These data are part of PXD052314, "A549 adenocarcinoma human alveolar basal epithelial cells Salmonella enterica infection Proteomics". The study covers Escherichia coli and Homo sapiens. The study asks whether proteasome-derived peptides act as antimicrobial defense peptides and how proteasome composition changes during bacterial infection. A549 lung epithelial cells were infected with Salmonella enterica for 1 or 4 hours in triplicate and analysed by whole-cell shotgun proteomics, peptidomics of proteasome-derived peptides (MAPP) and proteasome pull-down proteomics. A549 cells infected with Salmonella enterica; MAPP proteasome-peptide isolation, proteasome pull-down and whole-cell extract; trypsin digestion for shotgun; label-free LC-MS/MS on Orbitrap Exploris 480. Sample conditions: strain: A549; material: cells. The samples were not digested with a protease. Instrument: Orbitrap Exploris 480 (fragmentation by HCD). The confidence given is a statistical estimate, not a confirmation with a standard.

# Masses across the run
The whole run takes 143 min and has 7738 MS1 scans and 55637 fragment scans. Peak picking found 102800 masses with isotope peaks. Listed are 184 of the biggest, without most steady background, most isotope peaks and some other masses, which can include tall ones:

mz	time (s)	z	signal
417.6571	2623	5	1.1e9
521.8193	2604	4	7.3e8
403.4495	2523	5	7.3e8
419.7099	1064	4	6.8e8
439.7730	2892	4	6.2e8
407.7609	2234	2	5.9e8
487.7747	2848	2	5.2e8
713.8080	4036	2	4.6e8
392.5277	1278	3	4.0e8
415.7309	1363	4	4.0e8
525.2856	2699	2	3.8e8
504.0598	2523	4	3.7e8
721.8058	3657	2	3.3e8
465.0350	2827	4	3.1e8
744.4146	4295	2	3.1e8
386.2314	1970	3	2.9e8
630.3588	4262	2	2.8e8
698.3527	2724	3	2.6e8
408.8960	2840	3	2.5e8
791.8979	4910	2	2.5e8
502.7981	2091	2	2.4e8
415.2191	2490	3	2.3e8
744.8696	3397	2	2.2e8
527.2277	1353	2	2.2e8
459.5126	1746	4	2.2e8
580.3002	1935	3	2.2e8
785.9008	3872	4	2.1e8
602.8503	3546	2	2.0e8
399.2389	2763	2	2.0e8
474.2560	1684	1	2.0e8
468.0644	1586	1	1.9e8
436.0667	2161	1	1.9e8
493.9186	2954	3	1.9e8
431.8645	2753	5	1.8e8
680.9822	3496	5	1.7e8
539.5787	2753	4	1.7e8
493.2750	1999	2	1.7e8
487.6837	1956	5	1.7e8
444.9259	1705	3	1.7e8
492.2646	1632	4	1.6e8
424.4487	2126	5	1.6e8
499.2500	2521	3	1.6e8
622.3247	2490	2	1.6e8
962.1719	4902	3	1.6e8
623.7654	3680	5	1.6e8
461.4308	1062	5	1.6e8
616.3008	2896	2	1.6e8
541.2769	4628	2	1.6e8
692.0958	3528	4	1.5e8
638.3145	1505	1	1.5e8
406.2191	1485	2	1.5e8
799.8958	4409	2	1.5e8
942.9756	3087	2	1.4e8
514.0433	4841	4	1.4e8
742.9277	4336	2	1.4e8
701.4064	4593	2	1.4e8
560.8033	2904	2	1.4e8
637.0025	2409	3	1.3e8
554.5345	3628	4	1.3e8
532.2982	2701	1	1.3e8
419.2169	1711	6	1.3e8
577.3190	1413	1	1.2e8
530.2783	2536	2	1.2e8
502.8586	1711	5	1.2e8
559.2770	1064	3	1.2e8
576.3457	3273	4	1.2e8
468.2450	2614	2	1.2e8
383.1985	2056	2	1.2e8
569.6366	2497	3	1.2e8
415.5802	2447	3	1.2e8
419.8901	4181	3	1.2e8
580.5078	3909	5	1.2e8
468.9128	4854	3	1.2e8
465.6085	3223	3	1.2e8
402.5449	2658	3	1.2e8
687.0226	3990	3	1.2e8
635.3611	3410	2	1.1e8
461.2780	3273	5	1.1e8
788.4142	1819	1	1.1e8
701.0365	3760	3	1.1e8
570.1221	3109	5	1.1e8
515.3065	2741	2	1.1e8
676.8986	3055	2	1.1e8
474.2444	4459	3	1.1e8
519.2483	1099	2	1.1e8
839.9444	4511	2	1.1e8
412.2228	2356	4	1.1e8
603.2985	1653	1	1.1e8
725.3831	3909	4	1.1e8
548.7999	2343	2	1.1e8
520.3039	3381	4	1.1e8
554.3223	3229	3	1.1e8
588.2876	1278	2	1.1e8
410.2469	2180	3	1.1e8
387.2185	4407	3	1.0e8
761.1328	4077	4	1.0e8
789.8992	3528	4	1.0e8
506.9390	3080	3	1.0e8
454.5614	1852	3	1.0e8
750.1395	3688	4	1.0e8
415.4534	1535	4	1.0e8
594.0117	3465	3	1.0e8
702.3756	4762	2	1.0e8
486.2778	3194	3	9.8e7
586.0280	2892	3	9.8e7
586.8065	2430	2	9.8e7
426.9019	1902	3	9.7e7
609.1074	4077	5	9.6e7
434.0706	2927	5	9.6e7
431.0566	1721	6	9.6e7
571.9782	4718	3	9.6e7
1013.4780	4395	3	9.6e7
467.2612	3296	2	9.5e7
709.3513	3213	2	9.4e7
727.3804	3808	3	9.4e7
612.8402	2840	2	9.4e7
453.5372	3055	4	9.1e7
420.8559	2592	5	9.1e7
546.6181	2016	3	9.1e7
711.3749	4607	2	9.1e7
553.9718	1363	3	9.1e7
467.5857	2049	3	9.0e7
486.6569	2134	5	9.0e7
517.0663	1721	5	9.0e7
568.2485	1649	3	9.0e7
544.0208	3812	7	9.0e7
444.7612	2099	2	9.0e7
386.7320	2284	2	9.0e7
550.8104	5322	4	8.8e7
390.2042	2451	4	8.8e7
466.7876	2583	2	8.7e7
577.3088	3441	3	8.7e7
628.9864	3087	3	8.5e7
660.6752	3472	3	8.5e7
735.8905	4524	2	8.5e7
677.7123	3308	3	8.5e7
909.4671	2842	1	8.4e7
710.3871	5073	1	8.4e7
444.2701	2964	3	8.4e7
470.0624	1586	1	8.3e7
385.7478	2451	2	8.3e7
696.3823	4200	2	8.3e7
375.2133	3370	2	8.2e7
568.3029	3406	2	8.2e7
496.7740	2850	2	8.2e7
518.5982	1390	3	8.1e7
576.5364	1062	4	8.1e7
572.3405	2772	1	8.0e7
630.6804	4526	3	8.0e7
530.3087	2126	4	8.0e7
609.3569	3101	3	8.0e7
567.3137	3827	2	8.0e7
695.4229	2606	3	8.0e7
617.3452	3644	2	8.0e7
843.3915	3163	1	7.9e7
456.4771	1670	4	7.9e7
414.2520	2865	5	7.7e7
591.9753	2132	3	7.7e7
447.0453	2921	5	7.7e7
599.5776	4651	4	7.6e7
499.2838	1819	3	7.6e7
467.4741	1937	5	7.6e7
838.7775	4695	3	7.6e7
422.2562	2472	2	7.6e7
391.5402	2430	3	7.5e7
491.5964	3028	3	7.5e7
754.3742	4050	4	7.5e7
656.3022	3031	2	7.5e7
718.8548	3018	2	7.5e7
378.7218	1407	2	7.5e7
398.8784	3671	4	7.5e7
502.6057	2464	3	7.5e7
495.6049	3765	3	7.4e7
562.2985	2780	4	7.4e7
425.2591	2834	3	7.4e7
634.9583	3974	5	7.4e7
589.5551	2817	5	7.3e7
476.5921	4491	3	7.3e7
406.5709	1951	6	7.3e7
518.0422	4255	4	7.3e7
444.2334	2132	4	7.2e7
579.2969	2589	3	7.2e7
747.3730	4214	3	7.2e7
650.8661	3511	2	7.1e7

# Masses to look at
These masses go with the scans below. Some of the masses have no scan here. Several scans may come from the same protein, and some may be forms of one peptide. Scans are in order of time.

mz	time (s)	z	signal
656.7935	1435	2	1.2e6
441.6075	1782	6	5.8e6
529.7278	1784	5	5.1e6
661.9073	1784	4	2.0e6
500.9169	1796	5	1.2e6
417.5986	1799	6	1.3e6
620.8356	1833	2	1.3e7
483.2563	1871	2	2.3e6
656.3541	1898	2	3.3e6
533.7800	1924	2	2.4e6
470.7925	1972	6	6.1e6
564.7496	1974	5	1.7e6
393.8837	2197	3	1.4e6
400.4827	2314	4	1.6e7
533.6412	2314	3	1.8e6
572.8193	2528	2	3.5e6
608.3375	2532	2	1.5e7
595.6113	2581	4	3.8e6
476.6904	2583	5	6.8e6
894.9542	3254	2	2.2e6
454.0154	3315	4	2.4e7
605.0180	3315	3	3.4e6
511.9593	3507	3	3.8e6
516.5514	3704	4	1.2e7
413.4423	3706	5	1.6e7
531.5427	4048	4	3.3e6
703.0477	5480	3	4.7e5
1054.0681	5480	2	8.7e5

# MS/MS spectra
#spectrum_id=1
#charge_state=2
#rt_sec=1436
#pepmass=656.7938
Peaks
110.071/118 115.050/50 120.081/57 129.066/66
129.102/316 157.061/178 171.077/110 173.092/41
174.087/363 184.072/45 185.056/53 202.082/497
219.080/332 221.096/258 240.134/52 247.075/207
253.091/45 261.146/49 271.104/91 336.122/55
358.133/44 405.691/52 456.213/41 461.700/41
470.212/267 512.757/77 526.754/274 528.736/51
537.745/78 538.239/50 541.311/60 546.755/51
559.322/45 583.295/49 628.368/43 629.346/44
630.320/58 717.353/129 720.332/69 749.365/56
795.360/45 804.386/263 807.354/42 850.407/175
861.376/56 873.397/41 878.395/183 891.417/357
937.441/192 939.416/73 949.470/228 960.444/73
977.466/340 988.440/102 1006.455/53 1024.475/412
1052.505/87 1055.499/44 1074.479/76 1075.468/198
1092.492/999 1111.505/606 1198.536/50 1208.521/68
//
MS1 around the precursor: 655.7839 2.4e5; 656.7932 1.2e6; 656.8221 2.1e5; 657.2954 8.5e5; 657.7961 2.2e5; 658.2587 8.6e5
Ions assigned: 221.096 = y2, 336.122 = y3, 749.365 = y7, 850.407 = y8, 937.441 = y9, 1024.475 = y10, 1111.505 = y11, 1198.536 = y12, 202.082 = b2, 720.332 = b7, 807.354 = b8, 878.395 = b9, 977.466 = b10, 1092.492 = b11, 546.755 = b11^2+, 1006.455 = y10-H2O, 184.072 = b2-H2O, 185.056 = b2-NH3, 271.104 = b3-H2O, 358.133 = b4-H2O, 861.376 = b9-NH3, 960.444 = b10-NH3, 1074.479 = b11-H2O, 1075.468 = b11-NH3, 537.745 = b11-H2O^2+, 538.239 = b11-NH3^2+, 174.087 = a2, 949.470 = a10, 219.080 = DM-CO internal, 247.075 = DM internal
Proposed sequence: NSSSSTRSAVDMA
ID confidence: 99%
From: Glutamate--cysteine ligase regulatory subunit (GCLM, P48507)

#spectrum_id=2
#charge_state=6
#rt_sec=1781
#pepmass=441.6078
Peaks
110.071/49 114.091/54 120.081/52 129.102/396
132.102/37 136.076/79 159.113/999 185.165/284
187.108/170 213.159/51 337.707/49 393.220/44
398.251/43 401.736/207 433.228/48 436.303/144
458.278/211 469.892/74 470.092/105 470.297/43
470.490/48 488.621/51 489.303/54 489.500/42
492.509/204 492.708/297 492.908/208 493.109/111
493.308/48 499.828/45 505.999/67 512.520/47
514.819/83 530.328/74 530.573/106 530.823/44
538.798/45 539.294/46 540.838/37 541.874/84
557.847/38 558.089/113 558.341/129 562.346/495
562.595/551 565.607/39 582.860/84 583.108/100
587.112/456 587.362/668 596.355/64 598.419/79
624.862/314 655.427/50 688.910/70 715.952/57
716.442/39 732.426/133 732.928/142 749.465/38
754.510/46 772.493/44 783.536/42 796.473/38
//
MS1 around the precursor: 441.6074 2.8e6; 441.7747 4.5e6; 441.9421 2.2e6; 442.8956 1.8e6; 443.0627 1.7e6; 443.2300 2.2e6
Ions assigned: 337.707 = y6^2+, 401.736 = y7^2+, 458.278 = y8^2+, 514.819 = y9^2+, 596.355 = y10^2+, 624.862 = y11^2+, 688.910 = y12^2+, 732.426 = y13^2+, 488.621 = y13^3+, 796.473 = y14^2+, 187.108 = b2, 393.220 = y7-NH3^2+, 159.113 = a2, 136.076 = immonium Y, 732.928 = y13^2+ 13C
Proposed sequence: SVIVKSRGIIKSKGYILQAKRRGS
ID confidence: 90%
From: Glutamate--cysteine ligase regulatory subunit (GCLM, P48507)

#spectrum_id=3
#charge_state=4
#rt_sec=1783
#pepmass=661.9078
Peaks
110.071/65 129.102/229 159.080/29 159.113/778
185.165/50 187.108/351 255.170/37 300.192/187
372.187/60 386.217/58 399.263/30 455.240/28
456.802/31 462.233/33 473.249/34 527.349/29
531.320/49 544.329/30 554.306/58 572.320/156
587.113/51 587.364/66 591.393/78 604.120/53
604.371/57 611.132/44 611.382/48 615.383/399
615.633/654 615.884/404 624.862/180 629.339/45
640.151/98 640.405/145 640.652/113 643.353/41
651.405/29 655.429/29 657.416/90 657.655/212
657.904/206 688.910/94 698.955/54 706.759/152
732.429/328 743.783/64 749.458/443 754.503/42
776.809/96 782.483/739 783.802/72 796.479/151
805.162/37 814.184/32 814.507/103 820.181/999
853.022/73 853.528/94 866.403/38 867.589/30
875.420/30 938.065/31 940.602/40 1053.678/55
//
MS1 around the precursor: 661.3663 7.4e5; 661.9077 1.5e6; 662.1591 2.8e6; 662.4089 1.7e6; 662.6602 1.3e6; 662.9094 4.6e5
Same neutral mass as scan 2, at another charge and at about the same time. The peaks in common include scan 2's b2, y11^2+, y12^2+, y13^2+ and y14^2+.
Ions assigned: 624.862 = y11^2+, 688.910 = y12^2+, 732.429 = y13^2+, 796.479 = y14^2+, 531.320 = y14^3+, 853.022 = y15^2+, 938.065 = y17^2+, 706.759 = y19^3+, 749.458 = y20^3+, 782.483 = y21^3+, 587.113 = y21^4+, 820.181 = y22^3+, 615.383 = y22^4+, 640.151 = y23^4+, 187.108 = b2, 300.192 = b3, 399.263 = b4, 527.349 = b5, 940.602 = b9, 1053.678 = b10, 591.393 = b11^2+, 698.955 = b13^2+, 159.113 = a2, 657.416 = precursor-H2O^4+, 657.655 = precursor-NH3^4+, 587.364 = y21^4+ 13C, 615.633 = y22^4+ 13C, 615.884 = y22^4+ 13C2, 640.405 = y23^4+ 13C, 640.652 = y23^4+ 13C2, 657.904 = precursor-NH3^4+ 13C, 853.528 = y15^2+ 13C
Proposed sequence: SVIVKSRGIIKSKGYILQAKRRGS
ID confidence: 90%
From: Glutamate--cysteine ligase regulatory subunit (GCLM, P48507)

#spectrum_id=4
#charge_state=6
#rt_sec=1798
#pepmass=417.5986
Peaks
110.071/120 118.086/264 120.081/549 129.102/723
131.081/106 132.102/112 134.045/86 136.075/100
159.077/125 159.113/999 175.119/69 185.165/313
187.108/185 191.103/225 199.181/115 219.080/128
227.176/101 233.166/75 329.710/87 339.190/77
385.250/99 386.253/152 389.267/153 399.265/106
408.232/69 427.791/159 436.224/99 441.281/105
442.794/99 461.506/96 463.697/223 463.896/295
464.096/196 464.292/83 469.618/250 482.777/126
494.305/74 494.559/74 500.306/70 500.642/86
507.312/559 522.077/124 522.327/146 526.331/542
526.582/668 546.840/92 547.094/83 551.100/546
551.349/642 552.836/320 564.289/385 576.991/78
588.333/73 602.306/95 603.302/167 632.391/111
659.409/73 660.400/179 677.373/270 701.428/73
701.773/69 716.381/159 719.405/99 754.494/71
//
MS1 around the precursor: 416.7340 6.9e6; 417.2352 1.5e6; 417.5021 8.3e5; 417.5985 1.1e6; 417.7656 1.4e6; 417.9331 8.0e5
Relative to scan 3, the neutral mass is about 144.05 Da lighter. Recurring here: scan 3's b2 and b4. Moved by the same mass, divided by the ion's charge: scan 3's y11^2+ to 552.836 (y9^2+ here), y13^2+ to 660.400 (y11^2+ here).
Ions assigned: 175.119 = y1, 329.710 = y5^2+, 386.253 = y6^2+, 442.794 = y7^2+, 552.836 = y9^2+, 660.400 = y11^2+, 187.108 = b2, 399.265 = b4, 159.113 = a2, 136.075 = immonium Y
Proposed sequence: SVIVKSRGIIKSKGYILQAKRR
ID confidence: 90%
From: Glutamate--cysteine ligase regulatory subunit (GCLM, P48507)

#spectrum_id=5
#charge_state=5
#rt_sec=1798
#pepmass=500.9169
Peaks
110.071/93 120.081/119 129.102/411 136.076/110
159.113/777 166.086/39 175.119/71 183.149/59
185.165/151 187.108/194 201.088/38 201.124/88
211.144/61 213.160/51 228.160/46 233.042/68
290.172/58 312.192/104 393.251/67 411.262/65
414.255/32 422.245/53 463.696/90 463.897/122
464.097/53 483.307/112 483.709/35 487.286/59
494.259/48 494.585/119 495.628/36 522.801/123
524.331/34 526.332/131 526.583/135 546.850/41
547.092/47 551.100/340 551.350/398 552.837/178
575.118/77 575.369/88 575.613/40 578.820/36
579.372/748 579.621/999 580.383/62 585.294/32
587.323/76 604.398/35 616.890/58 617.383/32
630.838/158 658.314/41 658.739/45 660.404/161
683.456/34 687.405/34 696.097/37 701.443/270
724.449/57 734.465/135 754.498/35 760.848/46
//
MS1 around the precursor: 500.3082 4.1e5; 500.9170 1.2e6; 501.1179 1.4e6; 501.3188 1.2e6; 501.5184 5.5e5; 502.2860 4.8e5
Same neutral mass as scan 4, at another charge and at about the same time. Recurring here: that scan's b2, y1, y9^2+ and y11^2+.
Ions assigned: 175.119 = y1, 524.331 = y8^2+, 552.837 = y9^2+, 616.890 = y10^2+, 660.404 = y11^2+, 724.449 = y12^2+, 483.307 = y12^3+, 658.739 = y17^3+, 701.443 = y18^3+, 734.465 = y19^3+, 463.696 = y20^5+, 187.108 = b2, 414.255 = b8^2+, 159.113 = a2, 136.076 = immonium Y, 463.897 = y20^5+ 13C, 464.097 = y20^5+ 13C2
Proposed sequence: SVIVKSRGIIKSKGYILQAKRR
ID confidence: 99%
From: Glutamate--cysteine ligase regulatory subunit (GCLM, P48507)

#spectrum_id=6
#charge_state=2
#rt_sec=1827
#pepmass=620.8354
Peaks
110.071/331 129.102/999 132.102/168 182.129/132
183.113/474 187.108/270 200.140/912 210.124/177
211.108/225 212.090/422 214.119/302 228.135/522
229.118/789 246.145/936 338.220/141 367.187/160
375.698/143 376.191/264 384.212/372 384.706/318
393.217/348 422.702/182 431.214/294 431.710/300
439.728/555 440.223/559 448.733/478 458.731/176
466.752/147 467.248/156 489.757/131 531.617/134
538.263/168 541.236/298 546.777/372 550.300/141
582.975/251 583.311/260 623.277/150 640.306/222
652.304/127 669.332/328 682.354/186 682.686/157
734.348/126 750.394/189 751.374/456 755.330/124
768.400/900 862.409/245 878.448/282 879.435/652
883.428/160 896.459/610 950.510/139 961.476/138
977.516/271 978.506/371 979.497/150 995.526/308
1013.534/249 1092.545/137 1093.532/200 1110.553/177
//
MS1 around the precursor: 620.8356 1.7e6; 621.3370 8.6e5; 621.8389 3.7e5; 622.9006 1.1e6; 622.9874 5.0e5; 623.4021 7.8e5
Ions assigned: 132.102 = y1, 246.145 = y2, 1013.534 = y9, 228.135 = b2, 768.400 = b7, 384.706 = b7^2+, 896.459 = b8, 448.733 = b8^2+, 995.526 = b9, 229.118 = y2-NH3, 210.124 = b2-H2O, 211.108 = b2-NH3, 338.220 = b3-H2O, 550.300 = b5-NH3, 750.394 = b7-H2O, 751.374 = b7-NH3, 375.698 = b7-H2O^2+, 376.191 = b7-NH3^2+, 878.448 = b8-H2O, 879.435 = b8-NH3, 439.728 = b8-H2O^2+, 440.223 = b8-NH3^2+, 977.516 = b9-H2O, 978.506 = b9-NH3, 489.757 = b9-NH3^2+, 1092.545 = b10-NH3, 546.777 = b10-NH3^2+, 200.140 = a2, 214.119 = VN internal, 541.236 = PNSNQ internal, 640.306 = PNSNQV internal
Proposed sequence: QVKPNSNQVNL
ID confidence: 99%
From: Glutamate--cysteine ligase regulatory subunit (GCLM, P48507)

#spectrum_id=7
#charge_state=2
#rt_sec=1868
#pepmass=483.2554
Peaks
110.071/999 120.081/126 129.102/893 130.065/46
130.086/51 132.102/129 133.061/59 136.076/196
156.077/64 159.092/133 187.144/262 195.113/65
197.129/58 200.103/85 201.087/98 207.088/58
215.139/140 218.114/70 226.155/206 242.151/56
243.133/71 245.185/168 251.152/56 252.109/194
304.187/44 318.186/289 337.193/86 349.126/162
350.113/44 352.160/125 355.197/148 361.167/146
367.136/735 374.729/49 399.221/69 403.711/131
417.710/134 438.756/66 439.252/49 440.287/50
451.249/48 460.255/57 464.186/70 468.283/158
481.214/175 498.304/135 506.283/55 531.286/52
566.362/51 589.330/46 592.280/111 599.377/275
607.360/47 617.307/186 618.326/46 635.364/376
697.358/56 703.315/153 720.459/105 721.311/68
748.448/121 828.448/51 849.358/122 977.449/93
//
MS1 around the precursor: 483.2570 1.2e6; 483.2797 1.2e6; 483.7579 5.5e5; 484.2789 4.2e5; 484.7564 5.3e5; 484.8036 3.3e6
Ions assigned: 132.102 = y1, 245.185 = y2, 599.377 = y5, 828.448 = y7, 252.109 = b2, 367.136 = b3, 464.186 = b4, 592.280 = b5, 361.167 = b6^2+, 417.710 = b7^2+, 349.126 = b3-H2O, 350.113 = b3-NH3, 703.315 = b6-H2O, 352.160 = b6-H2O^2+, 355.197 = PKE internal, 468.283 = PKEL internal, 110.071 = immonium H
Proposed sequence: HNDPKELL
ID confidence: 99%
From: Glutamate--cysteine ligase regulatory subunit (GCLM, P48507)

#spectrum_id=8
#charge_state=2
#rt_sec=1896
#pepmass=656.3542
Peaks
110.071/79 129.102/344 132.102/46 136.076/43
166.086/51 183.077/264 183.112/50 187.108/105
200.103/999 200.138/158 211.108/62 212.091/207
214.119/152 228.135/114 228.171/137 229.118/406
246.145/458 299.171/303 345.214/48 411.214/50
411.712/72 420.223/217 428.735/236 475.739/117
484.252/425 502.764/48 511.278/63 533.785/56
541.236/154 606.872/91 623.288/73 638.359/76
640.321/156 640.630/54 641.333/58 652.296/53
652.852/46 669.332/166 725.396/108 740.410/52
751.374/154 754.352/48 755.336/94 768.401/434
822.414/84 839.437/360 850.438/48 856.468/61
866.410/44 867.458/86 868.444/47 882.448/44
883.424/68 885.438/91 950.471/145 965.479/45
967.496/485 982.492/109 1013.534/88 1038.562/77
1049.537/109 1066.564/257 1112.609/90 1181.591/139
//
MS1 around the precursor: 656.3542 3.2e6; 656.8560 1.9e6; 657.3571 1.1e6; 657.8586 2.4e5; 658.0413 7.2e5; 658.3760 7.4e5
Compared with scan 6, this peptide measures about 71.04 Da heavier. Recurring here: that scan's y1, y2 and y9. Shifted by that mass, divided by the ion's charge: scan 6's b2 to 299.171 (b3 here), b7 to 839.437 (b8 here), b7^2+ to 420.223 (b8^2+ here), b8 to 967.496 (b9 here), b8^2+ to 484.252 (b9^2+ here).
Ions assigned: 132.102 = y1, 246.145 = y2, 345.214 = y3, 885.438 = y8, 1013.534 = y9, 1112.609 = y10, 200.103 = b2, 299.171 = b3, 638.359 = b6, 725.396 = b7, 839.437 = b8, 420.223 = b8^2+, 967.496 = b9, 484.252 = b9^2+, 1066.564 = b10, 533.785 = b10^2+, 228.135 = y2-H2O, 229.118 = y2-NH3, 183.077 = b2-NH3, 822.414 = b8-NH3, 411.214 = b8-H2O^2+, 411.712 = b8-NH3^2+, 950.471 = b9-NH3, 475.739 = b9-NH3^2+, 1049.537 = b10-NH3, 1038.562 = a10, 214.119 = VN internal, 228.171 = VK internal, 541.236 = PNSNQ internal
Proposed sequence: AQVKPNSNQVNL
ID confidence: 99%
From: Glutamate--cysteine ligase regulatory subunit (GCLM, P48507)

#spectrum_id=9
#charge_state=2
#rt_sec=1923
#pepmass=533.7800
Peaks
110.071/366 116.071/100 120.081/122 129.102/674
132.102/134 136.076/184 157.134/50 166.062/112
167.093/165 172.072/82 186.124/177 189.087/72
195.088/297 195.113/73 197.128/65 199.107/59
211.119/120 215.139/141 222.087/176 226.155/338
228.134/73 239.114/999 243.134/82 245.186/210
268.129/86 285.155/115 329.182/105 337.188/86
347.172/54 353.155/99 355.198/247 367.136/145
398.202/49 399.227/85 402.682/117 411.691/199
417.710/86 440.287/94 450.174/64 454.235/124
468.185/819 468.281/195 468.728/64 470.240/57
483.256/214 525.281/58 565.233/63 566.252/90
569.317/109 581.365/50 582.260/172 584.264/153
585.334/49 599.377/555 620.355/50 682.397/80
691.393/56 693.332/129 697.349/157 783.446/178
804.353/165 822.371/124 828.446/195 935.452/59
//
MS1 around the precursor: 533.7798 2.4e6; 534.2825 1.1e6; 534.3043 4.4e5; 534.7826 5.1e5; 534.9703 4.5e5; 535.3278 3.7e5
Compared with scan 7, the neutral mass is about 101.05 Da heavier. Shared peaks include scan 7's y1, y2, y5 and y7. Shifted by that mass, divided by the ion's charge: that scan's b2 to 353.155 (b3 here), b3 to 468.185 (b4 here), b4 to 565.233 (b5 here), b5 to 693.332 (b6 here), b6^2+ to 411.691 (b7^2+ here).
Ions assigned: 132.102 = y1, 245.186 = y2, 599.377 = y5, 828.446 = y7, 483.256 = y8^2+, 239.114 = b2, 353.155 = b3, 468.185 = b4, 565.233 = b5, 693.332 = b6, 347.172 = b6^2+, 822.371 = b7, 411.691 = b7^2+, 935.452 = b8, 581.365 = y5-H2O, 450.174 = b4-H2O, 402.682 = b7-H2O^2+, 211.119 = a2, 215.139 = EL-CO internal, 226.155 = PK internal, 243.134 = EL internal, 337.188 = PKE-H2O internal, 355.198 = PKE internal, 367.136 = HND internal, 468.281 = PKEL internal, 110.071 = immonium H
Proposed sequence: THNDPKELL
ID confidence: 99%
From: Glutamate--cysteine ligase regulatory subunit (GCLM, P48507)

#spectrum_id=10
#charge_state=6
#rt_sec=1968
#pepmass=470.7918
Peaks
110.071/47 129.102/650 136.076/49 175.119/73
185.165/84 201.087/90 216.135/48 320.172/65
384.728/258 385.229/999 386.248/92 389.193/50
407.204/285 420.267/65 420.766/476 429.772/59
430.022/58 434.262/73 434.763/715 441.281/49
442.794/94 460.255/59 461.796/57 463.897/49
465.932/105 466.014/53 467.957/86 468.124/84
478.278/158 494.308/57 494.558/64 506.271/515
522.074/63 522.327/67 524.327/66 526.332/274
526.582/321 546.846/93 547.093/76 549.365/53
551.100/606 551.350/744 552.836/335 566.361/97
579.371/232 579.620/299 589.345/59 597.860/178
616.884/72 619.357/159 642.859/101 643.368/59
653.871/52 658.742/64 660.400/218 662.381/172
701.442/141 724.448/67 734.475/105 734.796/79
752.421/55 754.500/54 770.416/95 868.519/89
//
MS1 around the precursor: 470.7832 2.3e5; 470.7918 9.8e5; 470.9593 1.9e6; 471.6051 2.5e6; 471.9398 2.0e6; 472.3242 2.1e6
Compared with scan 5, the neutral mass is about 319.16 Da heavier. Shared peaks include scan 5's y1, y8^2+, y9^2+, y10^2+, y11^2+, y12^2+, y17^3+ and y18^3+. Moved by the same mass: scan 5's b2 to 506.271 (b4 here).
Ions assigned: 175.119 = y1, 386.248 = y6^2+, 442.794 = y7^2+, 524.327 = y8^2+, 552.836 = y9^2+, 616.884 = y10^2+, 660.400 = y11^2+, 724.448 = y12^2+, 658.742 = y17^3+, 701.442 = y18^3+, 320.172 = b2, 407.204 = b3, 506.271 = b4, 619.357 = b5, 389.193 = b3-H2O, 478.278 = a4, 467.957 = precursor-NH3^6+, 441.281 = LQAK internal, 136.076 = immonium Y, 468.124 = precursor-NH3^6+ 13C
Proposed sequence: RYSVIVKSRGIIKSKGYILQAKRR
ID confidence: 99%
From: Glutamate--cysteine ligase regulatory subunit (GCLM, P48507)

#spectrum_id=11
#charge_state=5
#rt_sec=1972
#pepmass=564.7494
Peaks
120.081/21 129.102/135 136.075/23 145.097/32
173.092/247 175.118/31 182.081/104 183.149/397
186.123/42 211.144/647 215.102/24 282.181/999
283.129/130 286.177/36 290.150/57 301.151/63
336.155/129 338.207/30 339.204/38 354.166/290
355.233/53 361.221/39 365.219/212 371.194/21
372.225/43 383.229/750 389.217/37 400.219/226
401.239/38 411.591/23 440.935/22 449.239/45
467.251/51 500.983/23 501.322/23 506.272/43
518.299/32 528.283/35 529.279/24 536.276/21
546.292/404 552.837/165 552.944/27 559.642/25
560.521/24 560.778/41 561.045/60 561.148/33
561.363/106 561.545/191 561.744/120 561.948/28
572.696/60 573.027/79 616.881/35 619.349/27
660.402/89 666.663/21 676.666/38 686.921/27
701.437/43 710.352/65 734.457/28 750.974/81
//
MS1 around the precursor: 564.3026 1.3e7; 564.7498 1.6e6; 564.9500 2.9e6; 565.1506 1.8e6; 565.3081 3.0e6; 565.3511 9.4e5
The same neutral mass as scan 10, at another charge and at about the same time. Recurring here: that scan's b4, b5, y1, y9^2+, y10^2+, y11^2+ and y18^3+.
Ions assigned: 175.118 = y1, 552.837 = y9^2+, 616.881 = y10^2+, 411.591 = y10^3+, 660.402 = y11^2+, 701.437 = y18^3+, 734.457 = y19^3+, 506.272 = b4, 619.349 = b5, 686.921 = b12^2+, 750.974 = b13^2+, 500.983 = b13^3+, 572.696 = b15^3+, 561.148 = precursor-H2O^5+, 136.075 = immonium Y, 501.322 = b13^3+ 13C, 573.027 = b15^3+ 13C
Proposed sequence: RYSVIVKSRGIIKSKGYILQAKRR
ID confidence: 90%
From: Glutamate--cysteine ligase regulatory subunit (GCLM, P48507)

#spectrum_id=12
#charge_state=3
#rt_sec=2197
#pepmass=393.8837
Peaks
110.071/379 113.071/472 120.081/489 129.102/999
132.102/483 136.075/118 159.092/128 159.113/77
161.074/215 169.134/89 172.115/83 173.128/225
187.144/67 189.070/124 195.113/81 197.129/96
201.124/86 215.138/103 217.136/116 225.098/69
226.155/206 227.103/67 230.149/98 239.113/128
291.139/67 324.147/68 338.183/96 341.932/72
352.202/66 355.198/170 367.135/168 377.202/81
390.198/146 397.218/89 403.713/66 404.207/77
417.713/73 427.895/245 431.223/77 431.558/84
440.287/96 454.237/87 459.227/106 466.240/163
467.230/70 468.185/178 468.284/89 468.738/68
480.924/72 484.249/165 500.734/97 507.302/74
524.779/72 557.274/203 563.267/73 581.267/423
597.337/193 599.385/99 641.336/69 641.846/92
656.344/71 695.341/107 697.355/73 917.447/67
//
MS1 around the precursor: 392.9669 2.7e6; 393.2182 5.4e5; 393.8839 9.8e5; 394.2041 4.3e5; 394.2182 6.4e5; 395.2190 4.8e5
Relative to scan 9, the neutral mass is about 113.08 Da heavier. Recurring here: scan 9's y1 and y5. Shifted by that mass, divided by the ion's charge: that scan's b2 to 352.202 (b3 here), b3 to 466.240 (b4 here), b4 to 581.267 (b5 here), b6^2+ to 403.713 (b7^2+ here).
Ions assigned: 132.102 = y1, 599.385 = y5, 215.138 = b2, 352.202 = b3, 466.240 = b4, 581.267 = b5, 291.139 = b5^2+, 403.713 = b7^2+, 524.779 = b9^2+, 197.129 = b2-H2O, 563.267 = b5-H2O, 917.447 = b8-H2O, 459.227 = b8-H2O^2+, 187.144 = a2, 355.198 = PKE internal, 367.135 = HND internal, 468.185 = THND internal, 468.284 = PKEL internal, 110.071 = immonium H
Proposed sequence: LTHNDPKELL
ID confidence: 98%
From: Glutamate--cysteine ligase regulatory subunit (GCLM, P48507)

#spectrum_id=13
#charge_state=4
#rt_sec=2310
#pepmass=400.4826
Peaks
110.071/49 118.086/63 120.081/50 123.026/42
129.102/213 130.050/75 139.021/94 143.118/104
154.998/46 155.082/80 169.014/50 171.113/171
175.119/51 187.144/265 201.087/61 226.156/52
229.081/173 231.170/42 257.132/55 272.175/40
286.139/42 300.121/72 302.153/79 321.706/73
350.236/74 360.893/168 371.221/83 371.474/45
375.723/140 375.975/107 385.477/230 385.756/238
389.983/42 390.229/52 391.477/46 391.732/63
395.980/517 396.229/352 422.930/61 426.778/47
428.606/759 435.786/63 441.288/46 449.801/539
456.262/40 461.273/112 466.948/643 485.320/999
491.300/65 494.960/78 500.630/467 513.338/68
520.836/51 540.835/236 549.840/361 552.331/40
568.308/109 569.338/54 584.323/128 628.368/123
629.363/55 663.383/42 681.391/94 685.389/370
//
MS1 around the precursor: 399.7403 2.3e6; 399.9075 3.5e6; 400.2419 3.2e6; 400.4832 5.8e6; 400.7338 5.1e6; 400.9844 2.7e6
Ions assigned: 175.119 = y1, 350.236 = y6^2+, 385.756 = y7^2+, 449.801 = y8^2+, 485.320 = y9^2+, 520.836 = y10^2+, 428.606 = y12^3+, 321.706 = y12^4+, 466.948 = y13^3+, 500.630 = y14^3+, 375.723 = y14^4+, 201.087 = b2, 456.262 = y4-NH3, 441.288 = y8-NH3^2+, 395.980 = precursor-H2O^4+, 396.229 = precursor-NH3^4+, 375.975 = y14^4+ 13C
Proposed sequence: [Acetyl]-GTDSRAAKALLARAR
ID confidence: 99%
From: Glutamate--cysteine ligase regulatory subunit (GCLM, P48507)

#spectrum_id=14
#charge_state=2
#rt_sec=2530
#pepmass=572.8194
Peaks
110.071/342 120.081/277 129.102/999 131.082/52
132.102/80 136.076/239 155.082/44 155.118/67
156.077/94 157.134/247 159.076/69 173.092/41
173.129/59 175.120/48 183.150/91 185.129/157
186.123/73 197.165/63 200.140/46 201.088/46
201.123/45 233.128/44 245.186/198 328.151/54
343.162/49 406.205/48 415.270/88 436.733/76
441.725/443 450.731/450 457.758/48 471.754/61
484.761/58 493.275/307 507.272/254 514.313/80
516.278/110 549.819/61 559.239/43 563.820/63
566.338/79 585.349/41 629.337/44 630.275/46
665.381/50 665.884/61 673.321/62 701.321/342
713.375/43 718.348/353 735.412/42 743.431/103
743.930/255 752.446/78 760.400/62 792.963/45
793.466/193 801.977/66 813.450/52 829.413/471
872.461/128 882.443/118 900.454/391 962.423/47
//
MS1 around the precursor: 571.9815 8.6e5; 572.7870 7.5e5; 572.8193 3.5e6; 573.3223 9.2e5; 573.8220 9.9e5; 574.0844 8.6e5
Ions assigned: 132.102 = y1, 245.186 = y2, 415.270 = y8^2+, 201.088 = b2, 701.321 = b7, 829.413 = b8, 900.454 = b9, 450.731 = b9^2+, 507.272 = b10^2+, 406.205 = b8-H2O^2+, 882.443 = b9-H2O, 441.725 = b9-H2O^2+, 173.092 = a2, 872.461 = a9, 563.820 = precursor-H2O^2+
Proposed sequence: [Acetyl]-GTDSRAAKALL
ID confidence: 98%
From: Glutamate--cysteine ligase regulatory subunit (GCLM, P48507)

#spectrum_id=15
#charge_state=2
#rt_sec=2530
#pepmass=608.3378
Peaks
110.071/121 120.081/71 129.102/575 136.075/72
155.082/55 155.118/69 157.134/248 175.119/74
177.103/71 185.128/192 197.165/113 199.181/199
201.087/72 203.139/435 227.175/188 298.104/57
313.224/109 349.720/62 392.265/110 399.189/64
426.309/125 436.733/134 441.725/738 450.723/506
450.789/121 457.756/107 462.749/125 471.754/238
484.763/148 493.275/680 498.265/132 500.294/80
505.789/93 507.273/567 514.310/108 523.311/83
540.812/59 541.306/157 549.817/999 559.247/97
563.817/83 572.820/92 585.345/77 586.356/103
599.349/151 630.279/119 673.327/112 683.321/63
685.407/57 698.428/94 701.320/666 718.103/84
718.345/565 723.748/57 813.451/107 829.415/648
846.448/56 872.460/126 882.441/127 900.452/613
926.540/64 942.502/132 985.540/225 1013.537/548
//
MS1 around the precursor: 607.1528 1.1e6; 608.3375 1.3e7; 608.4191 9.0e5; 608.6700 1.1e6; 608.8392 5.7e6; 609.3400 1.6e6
Relative to scan 14, the neutral mass is about 71.04 Da heavier. Shared peaks include that scan's b2, b7, b8, b9 and b10^2+. Shifted by that mass, divided by the ion's charge: scan 14's y1 to 203.139 (y2 here), y8^2+ to 450.789 (y9^2+ here).
Ions assigned: 203.139 = y2, 450.789 = y9^2+, 201.087 = b2, 559.247 = b5, 630.279 = b6, 701.320 = b7, 829.415 = b8, 900.452 = b9, 1013.537 = b10, 507.273 = b10^2+, 563.817 = b11^2+, 185.128 = y2-H2O, 549.817 = y11-H2O^2+, 298.104 = b3-H2O, 882.441 = b9-H2O, 441.725 = b9-H2O^2+, 498.265 = b10-H2O^2+, 673.327 = a7, 872.460 = a9, 985.540 = a10, 199.181 = LL-CO internal, 227.175 = LL internal, 313.224 = KAL internal, 426.309 = KALL internal
Proposed sequence: [Acetyl]-GTDSRAAKALLA
ID confidence: 99%
From: Glutamate--cysteine ligase regulatory subunit (GCLM, P48507)

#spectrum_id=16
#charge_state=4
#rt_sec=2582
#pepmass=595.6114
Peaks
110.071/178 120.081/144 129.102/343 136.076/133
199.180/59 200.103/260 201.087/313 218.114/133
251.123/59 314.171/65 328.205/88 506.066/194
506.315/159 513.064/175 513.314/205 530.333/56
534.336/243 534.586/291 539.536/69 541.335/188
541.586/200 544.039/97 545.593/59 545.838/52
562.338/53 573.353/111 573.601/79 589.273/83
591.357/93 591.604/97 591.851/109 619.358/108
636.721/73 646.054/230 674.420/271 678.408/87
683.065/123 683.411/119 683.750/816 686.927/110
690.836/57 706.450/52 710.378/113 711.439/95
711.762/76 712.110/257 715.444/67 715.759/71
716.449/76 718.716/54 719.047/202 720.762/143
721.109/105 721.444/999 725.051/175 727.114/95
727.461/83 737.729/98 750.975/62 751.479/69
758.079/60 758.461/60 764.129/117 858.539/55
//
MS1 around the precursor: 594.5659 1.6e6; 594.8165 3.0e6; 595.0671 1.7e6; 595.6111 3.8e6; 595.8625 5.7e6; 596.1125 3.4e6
Compared with scan 11, the neutral mass is about 440.29 Da lighter. The peaks in common include scan 11's b5, b12^2+ and b13^2+.
Ions assigned: 218.114 = y2, 619.358 = b5, 686.927 = b12^2+, 750.975 = b13^2+, 858.539 = b15^2+, 646.054 = b17^3+, 683.750 = b18^3+, 721.444 = b19^3+, 764.129 = b20^3+, 200.103 = y2-H2O, 201.087 = y2-NH3, 314.171 = y3-NH3, 758.461 = y14-H2O^2+, 678.408 = b12-NH3^2+, 591.357 = precursor-NH3^4+, 136.076 = immonium Y, 591.604 = precursor-NH3^4+ 13C, 591.851 = precursor-NH3^4+ 13C2, 751.479 = b13^2+ 13C
Proposed sequence: RYSVIVKSRGIIKSKGYILQA
ID confidence: 90%
From: Glutamate--cysteine ligase regulatory subunit (GCLM, P48507)

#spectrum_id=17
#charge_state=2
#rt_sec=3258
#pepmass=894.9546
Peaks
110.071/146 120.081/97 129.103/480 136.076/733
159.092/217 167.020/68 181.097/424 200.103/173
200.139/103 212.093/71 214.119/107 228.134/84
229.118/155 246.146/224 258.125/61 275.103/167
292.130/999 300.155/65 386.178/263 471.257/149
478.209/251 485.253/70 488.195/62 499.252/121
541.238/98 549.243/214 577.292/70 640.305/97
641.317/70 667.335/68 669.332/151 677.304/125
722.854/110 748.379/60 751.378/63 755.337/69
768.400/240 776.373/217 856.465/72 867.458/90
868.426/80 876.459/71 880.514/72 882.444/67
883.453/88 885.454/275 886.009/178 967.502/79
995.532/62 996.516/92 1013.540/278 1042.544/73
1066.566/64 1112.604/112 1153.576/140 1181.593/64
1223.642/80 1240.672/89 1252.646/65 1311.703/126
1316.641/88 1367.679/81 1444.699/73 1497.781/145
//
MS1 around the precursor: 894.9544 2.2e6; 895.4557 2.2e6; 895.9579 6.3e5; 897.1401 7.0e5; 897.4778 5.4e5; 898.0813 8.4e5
Relative to scan 8, the neutral mass is about 477.20 Da heavier. The peaks in common include that scan's y2, y9 and y10. Shifted by that mass, divided by the ion's charge: scan 8's b2 to 677.304 (b5 here), b3 to 776.373 (b6 here), b8 to 1316.641 (b11 here), b9 to 1444.699 (b12 here), b9^2+ to 722.854 (b12^2+ here).
Ions assigned: 246.146 = y2, 1013.540 = y9, 1112.604 = y10, 1240.672 = y11, 1311.703 = y12, 1497.781 = y13, 292.130 = b2, 478.209 = b3, 549.243 = b4, 677.304 = b5, 776.373 = b6, 1316.641 = b11, 1444.699 = b12, 722.854 = b12^2+, 228.134 = y2-H2O, 229.118 = y2-NH3, 995.532 = y9-H2O, 996.516 = y9-NH3, 1223.642 = y11-NH3, 275.103 = b2-NH3, 748.379 = a6, 200.103 = AQ internal, 214.119 = VN internal, 258.125 = WA internal, 485.253 = WAQV internal, 541.238 = PNSNQ internal, 640.305 = PNSNQV internal, 136.076 = immonium Y, 159.092 = immonium W
Proposed sequence: YQWAQVKPNSNQVNL
ID confidence: 99%
From: Glutamate--cysteine ligase regulatory subunit (GCLM, P48507)

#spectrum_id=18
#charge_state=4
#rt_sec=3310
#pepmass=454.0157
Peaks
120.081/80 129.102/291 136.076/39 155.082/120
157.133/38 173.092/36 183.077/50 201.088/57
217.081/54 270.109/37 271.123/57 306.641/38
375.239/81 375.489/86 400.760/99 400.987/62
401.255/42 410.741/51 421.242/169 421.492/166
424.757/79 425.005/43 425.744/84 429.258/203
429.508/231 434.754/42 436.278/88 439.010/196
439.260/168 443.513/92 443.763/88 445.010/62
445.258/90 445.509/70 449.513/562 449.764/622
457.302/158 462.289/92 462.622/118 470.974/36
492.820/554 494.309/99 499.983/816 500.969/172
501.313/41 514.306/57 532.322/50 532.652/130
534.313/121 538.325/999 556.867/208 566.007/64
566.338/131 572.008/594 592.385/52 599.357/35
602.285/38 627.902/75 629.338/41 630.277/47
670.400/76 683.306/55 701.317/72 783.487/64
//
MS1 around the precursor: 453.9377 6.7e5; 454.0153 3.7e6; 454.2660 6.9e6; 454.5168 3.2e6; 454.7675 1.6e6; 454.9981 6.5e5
Compared with scan 13, this peptide measures about 214.13 Da heavier. Shared peaks include scan 13's b2. Shifted by that mass, divided by the ion's charge: scan 13's y6^2+ to 457.302 (y8^2+ here), y7^2+ to 492.820 (y9^2+ here), y8^2+ to 556.867 (y10^2+ here), y9^2+ to 592.385 (y11^2+ here), y10^2+ to 627.902 (y12^2+ here).
Ions assigned: 400.760 = y7^2+, 457.302 = y8^2+, 492.820 = y9^2+, 556.867 = y10^2+, 592.385 = y11^2+, 627.902 = y12^2+, 470.974 = y13^3+, 499.983 = y14^3+, 375.239 = y14^4+, 538.325 = y15^3+, 572.008 = y16^3+, 429.258 = y16^4+, 201.088 = b2, 630.277 = b6, 701.317 = b7, 599.357 = y5-NH3, 670.400 = y6-NH3, 783.487 = y7-NH3, 183.077 = b2-H2O, 271.123 = b5-H2O^2+, 306.641 = b6-H2O^2+, 683.306 = b7-H2O, 173.092 = a2, 449.513 = precursor-H2O^4+, 449.764 = precursor-NH3^4+, 217.081 = TD internal, 375.489 = y14^4+ 13C, 429.508 = y16^4+ 13C
Proposed sequence: [Acetyl]-GTDSRAAKALLARARTL
ID confidence: 99%
From: Glutamate--cysteine ligase regulatory subunit (GCLM, P48507)

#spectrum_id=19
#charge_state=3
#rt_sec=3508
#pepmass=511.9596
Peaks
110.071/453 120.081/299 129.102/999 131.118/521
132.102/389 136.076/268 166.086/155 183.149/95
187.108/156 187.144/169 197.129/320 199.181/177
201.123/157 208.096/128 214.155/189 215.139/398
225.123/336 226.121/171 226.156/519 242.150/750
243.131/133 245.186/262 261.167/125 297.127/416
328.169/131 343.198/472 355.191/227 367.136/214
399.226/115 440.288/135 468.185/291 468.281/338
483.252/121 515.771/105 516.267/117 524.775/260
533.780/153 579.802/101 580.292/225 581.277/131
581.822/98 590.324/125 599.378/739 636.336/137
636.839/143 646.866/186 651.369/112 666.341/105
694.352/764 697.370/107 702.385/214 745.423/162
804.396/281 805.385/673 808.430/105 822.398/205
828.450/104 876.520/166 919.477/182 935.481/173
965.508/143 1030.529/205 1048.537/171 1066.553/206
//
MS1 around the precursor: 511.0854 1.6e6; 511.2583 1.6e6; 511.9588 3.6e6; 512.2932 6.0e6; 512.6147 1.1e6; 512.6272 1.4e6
Against scan 9, this peptide measures about 467.31 Da heavier. Shared peaks include scan 9's y1, y2, y5, y7 and y8^2+.
Ions assigned: 132.102 = y1, 245.186 = y2, 599.378 = y5, 828.450 = y7, 965.508 = y8, 483.252 = y8^2+, 1066.553 = y9, 533.780 = y9^2+, 590.324 = y10^2+, 646.866 = y11^2+, 242.150 = b2, 697.370 = y6-NH3, 1048.537 = y9-H2O, 524.775 = y9-H2O^2+, 702.385 = y12-NH3^2+, 225.123 = b2-NH3, 636.336 = b11-H2O^2+, 636.839 = b11-NH3^2+, 214.155 = a2, 367.136 = HND internal, 468.185 = THND internal, 468.281 = PKEL internal, 110.071 = immonium H
Proposed sequence: IQLLTHNDPKELL
ID confidence: 99%
From: Glutamate--cysteine ligase regulatory subunit (GCLM, P48507)

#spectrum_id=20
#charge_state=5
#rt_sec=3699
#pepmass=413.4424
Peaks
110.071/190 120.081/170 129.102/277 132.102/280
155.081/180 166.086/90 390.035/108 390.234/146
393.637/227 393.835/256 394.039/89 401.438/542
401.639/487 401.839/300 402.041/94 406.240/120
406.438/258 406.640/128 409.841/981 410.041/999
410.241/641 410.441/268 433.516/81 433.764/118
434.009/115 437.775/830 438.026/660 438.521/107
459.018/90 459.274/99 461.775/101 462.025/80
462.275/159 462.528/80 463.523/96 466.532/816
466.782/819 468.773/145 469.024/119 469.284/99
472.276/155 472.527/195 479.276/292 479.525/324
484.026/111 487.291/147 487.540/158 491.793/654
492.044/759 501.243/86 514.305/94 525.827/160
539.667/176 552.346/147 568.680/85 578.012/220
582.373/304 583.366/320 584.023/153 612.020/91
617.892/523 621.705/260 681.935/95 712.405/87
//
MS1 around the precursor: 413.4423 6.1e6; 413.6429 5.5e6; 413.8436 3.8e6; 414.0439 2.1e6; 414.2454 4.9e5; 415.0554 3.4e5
Compared with scan 18, the neutral mass is about 250.14 Da heavier. Moved by the same mass, divided by the ion's charge: that scan's y7^2+ to 525.827 (y9^2+ here), y8^2+ to 582.373 (y10^2+ here), y9^2+ to 617.892 (y11^2+ here), y10^2+ to 681.935 (y12^2+ here), y14^3+ to 583.366 (y16^3+ here).
Ions assigned: 132.102 = y1, 433.764 = y7^2+, 469.284 = y8^2+, 525.827 = y9^2+, 582.373 = y10^2+, 617.892 = y11^2+, 681.935 = y12^2+, 583.366 = y16^3+, 621.705 = y17^3+, 393.637 = y18^5+, 409.841 = precursor-H2O^5+, 410.041 = precursor-NH3^5+, 110.071 = immonium H, 393.835 = y18^5+ 13C, 394.039 = y18^5+ 13C2, 410.241 = precursor-NH3^5+ 13C, 410.441 = precursor-NH3^5+ 13C2
Proposed sequence: [Acetyl]-GTDSRAAKALLARARTLHL
ID confidence: 99%
From: Glutamate--cysteine ligase regulatory subunit (GCLM, P48507)

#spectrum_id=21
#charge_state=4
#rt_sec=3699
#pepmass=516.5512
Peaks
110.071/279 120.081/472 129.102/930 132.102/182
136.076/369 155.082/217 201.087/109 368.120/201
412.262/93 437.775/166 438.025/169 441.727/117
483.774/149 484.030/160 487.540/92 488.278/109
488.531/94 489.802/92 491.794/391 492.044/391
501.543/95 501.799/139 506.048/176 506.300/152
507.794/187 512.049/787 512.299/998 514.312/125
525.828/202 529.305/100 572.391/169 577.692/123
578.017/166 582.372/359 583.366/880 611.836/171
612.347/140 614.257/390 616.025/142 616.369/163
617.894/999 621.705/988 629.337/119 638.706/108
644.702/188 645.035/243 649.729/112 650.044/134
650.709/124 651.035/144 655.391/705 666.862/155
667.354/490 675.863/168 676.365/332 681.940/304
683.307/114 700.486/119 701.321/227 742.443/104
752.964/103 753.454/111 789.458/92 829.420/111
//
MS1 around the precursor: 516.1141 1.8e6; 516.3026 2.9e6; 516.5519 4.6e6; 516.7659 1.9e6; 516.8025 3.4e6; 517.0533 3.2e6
The same neutral mass as scan 20, at another charge and at about the same time. Recurring here: that scan's y1, y9^2+, y10^2+, y11^2+, y12^2+, y16^3+ and y17^3+.
Ions assigned: 132.102 = y1, 525.828 = y9^2+, 582.372 = y10^2+, 617.894 = y11^2+, 412.262 = y11^3+, 681.940 = y12^2+, 752.964 = y14^2+, 583.366 = y16^3+, 437.775 = y16^4+, 621.705 = y17^3+, 655.391 = y18^3+, 491.794 = y18^4+, 201.087 = b2, 701.321 = b7, 829.420 = b8, 644.702 = b18^3+, 683.307 = b7-H2O, 441.727 = b9-H2O^2+, 512.049 = precursor-H2O^4+, 512.299 = precursor-NH3^4+, 110.071 = immonium H, 438.025 = y16^4+ 13C, 492.044 = y18^4+ 13C, 645.035 = b18^3+ 13C
Proposed sequence: [Acetyl]-GTDSRAAKALLARARTLHL
ID confidence: 99%
From: Glutamate--cysteine ligase regulatory subunit (GCLM, P48507)

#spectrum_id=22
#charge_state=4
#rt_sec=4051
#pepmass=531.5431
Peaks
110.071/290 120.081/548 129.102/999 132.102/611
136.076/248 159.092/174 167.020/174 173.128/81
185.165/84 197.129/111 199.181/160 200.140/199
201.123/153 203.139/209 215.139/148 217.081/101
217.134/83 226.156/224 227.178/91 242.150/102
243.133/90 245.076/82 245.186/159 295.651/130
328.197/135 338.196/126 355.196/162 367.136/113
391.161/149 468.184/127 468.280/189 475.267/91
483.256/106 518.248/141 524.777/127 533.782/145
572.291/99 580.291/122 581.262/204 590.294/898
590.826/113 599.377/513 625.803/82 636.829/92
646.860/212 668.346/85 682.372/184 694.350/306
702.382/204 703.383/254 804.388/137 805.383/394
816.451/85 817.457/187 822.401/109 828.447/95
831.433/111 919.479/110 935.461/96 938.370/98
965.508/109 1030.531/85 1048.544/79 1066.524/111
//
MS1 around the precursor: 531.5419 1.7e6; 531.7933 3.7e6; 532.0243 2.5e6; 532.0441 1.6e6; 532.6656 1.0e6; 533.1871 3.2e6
Relative to scan 19, this peptide measures about 589.29 Da heavier. The peaks in common include scan 19's y1, y2, y5, y7, y8, y8^2+, y9^2+ and y11^2+. Moved by the same mass: that scan's b2 to 831.433 (b7 here).
Ions assigned: 132.102 = y1, 245.186 = y2, 599.377 = y5, 828.447 = y7, 965.508 = y8, 483.256 = y8^2+, 533.782 = y9^2+, 646.860 = y11^2+, 200.140 = b2, 328.197 = b3, 475.267 = b4, 590.294 = b5, 295.651 = b5^2+, 703.383 = b6, 831.433 = b7, 227.178 = y2-H2O, 1048.544 = y9-H2O, 524.777 = y9-H2O^2+, 702.382 = y12-NH3^2+, 197.129 = LT-H2O internal, 215.139 = LT internal, 226.156 = PK internal, 242.150 = IQ internal, 243.133 = EL internal, 355.196 = PKE internal, 367.136 = HND internal, 391.161 = QFD internal, 468.184 = THND internal, 468.280 = PKEL internal, 110.071 = immonium H, 120.081 = immonium F
Proposed sequence: AKQFDIQLLTHNDPKELL
ID confidence: 99%
From: Glutamate--cysteine ligase regulatory subunit (GCLM, P48507)

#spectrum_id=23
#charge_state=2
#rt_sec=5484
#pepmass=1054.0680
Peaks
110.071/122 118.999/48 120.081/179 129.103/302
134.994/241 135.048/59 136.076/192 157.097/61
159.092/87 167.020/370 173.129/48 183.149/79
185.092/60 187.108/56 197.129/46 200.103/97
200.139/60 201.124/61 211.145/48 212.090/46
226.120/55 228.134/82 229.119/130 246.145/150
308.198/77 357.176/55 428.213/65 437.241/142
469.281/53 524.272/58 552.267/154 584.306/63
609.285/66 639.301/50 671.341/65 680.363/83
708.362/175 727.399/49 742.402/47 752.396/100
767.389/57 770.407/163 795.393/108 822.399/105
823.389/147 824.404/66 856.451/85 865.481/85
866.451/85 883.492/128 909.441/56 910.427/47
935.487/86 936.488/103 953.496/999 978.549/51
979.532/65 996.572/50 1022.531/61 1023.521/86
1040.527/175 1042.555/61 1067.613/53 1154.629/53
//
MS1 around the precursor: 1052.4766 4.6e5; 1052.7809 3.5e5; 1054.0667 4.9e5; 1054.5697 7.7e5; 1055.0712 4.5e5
Ions assigned: 246.145 = y2, 856.451 = y8, 953.496 = y9, 1040.527 = y10, 157.097 = b2, 228.134 = b3, 469.281 = b5, 584.306 = b6, 671.341 = b7, 770.407 = b8, 883.492 = b9, 996.572 = b10, 1067.613 = b11, 229.119 = y2-NH3, 935.487 = y9-H2O, 752.396 = b8-H2O, 865.481 = b9-H2O, 129.103 = a2, 200.139 = a3, 183.149 = PI-CO internal, 185.092 = SP internal, 187.108 = SV internal, 200.103 = AQ internal, 211.145 = PI internal, 308.198 = PPI internal, 357.176 = QLD internal, 428.213 = AQLD internal, 437.241 = PPIE internal, 552.267 = PPIED internal, 936.488 = y9-H2O 13C
Proposed sequence: GVAQLDSVIIASPPIEDGVNL
ID confidence: 99%
From: Glutamate--cysteine ligase regulatory subunit (GCLM, P48507)

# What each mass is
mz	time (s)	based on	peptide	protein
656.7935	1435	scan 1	NSSSSTRSAVDMA	GCLM
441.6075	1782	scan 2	SVIVKSRGIIKSKGYILQAKRRGS	GCLM
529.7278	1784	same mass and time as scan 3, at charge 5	SVIVKSRGIIKSKGYILQAKRRGS	GCLM
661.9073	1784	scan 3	SVIVKSRGIIKSKGYILQAKRRGS	GCLM
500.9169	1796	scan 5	SVIVKSRGIIKSKGYILQAKRR	GCLM
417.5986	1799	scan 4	SVIVKSRGIIKSKGYILQAKRR	GCLM
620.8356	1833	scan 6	QVKPNSNQVNL	GCLM
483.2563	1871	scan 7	HNDPKELL	GCLM
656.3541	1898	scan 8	AQVKPNSNQVNL	GCLM
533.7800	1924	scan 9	THNDPKELL	GCLM
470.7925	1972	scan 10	RYSVIVKSRGIIKSKGYILQAKRR	GCLM
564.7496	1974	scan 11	RYSVIVKSRGIIKSKGYILQAKRR	GCLM
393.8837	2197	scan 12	LTHNDPKELL	GCLM
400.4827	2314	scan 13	[Acetyl]-GTDSRAAKALLARAR	GCLM
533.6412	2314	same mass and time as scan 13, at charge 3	[Acetyl]-GTDSRAAKALLARAR	GCLM
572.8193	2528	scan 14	[Acetyl]-GTDSRAAKALL	GCLM
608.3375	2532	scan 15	[Acetyl]-GTDSRAAKALLA	GCLM
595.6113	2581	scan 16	RYSVIVKSRGIIKSKGYILQA	GCLM
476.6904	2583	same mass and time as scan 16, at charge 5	RYSVIVKSRGIIKSKGYILQA	GCLM
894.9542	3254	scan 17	YQWAQVKPNSNQVNL	GCLM
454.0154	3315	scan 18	[Acetyl]-GTDSRAAKALLARARTL	GCLM
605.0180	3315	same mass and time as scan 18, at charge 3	[Acetyl]-GTDSRAAKALLARARTL	GCLM
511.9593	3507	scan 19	IQLLTHNDPKELL	GCLM
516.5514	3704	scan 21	[Acetyl]-GTDSRAAKALLARARTLHL	GCLM
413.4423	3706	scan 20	[Acetyl]-GTDSRAAKALLARARTLHL	GCLM
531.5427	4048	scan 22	AKQFDIQLLTHNDPKELL	GCLM
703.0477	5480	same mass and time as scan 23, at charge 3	GVAQLDSVIIASPPIEDGVNL	GCLM
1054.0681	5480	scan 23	GVAQLDSVIIASPPIEDGVNL	GCLM

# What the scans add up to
- Scans 1, 2, 3, 4, 5, 6, 7, 8, 9, 10, 11, 12, 13, 14, 15, 16, 17, 18, 19, 20, 21, 22 and 23: 19 peptides of Glutamate--cysteine ligase regulatory subunit (GCLM, P48507). These scans cover residues 2-20, 101-113, 118-138, 176-190, 204-221 and 249-274 of its 274 residues.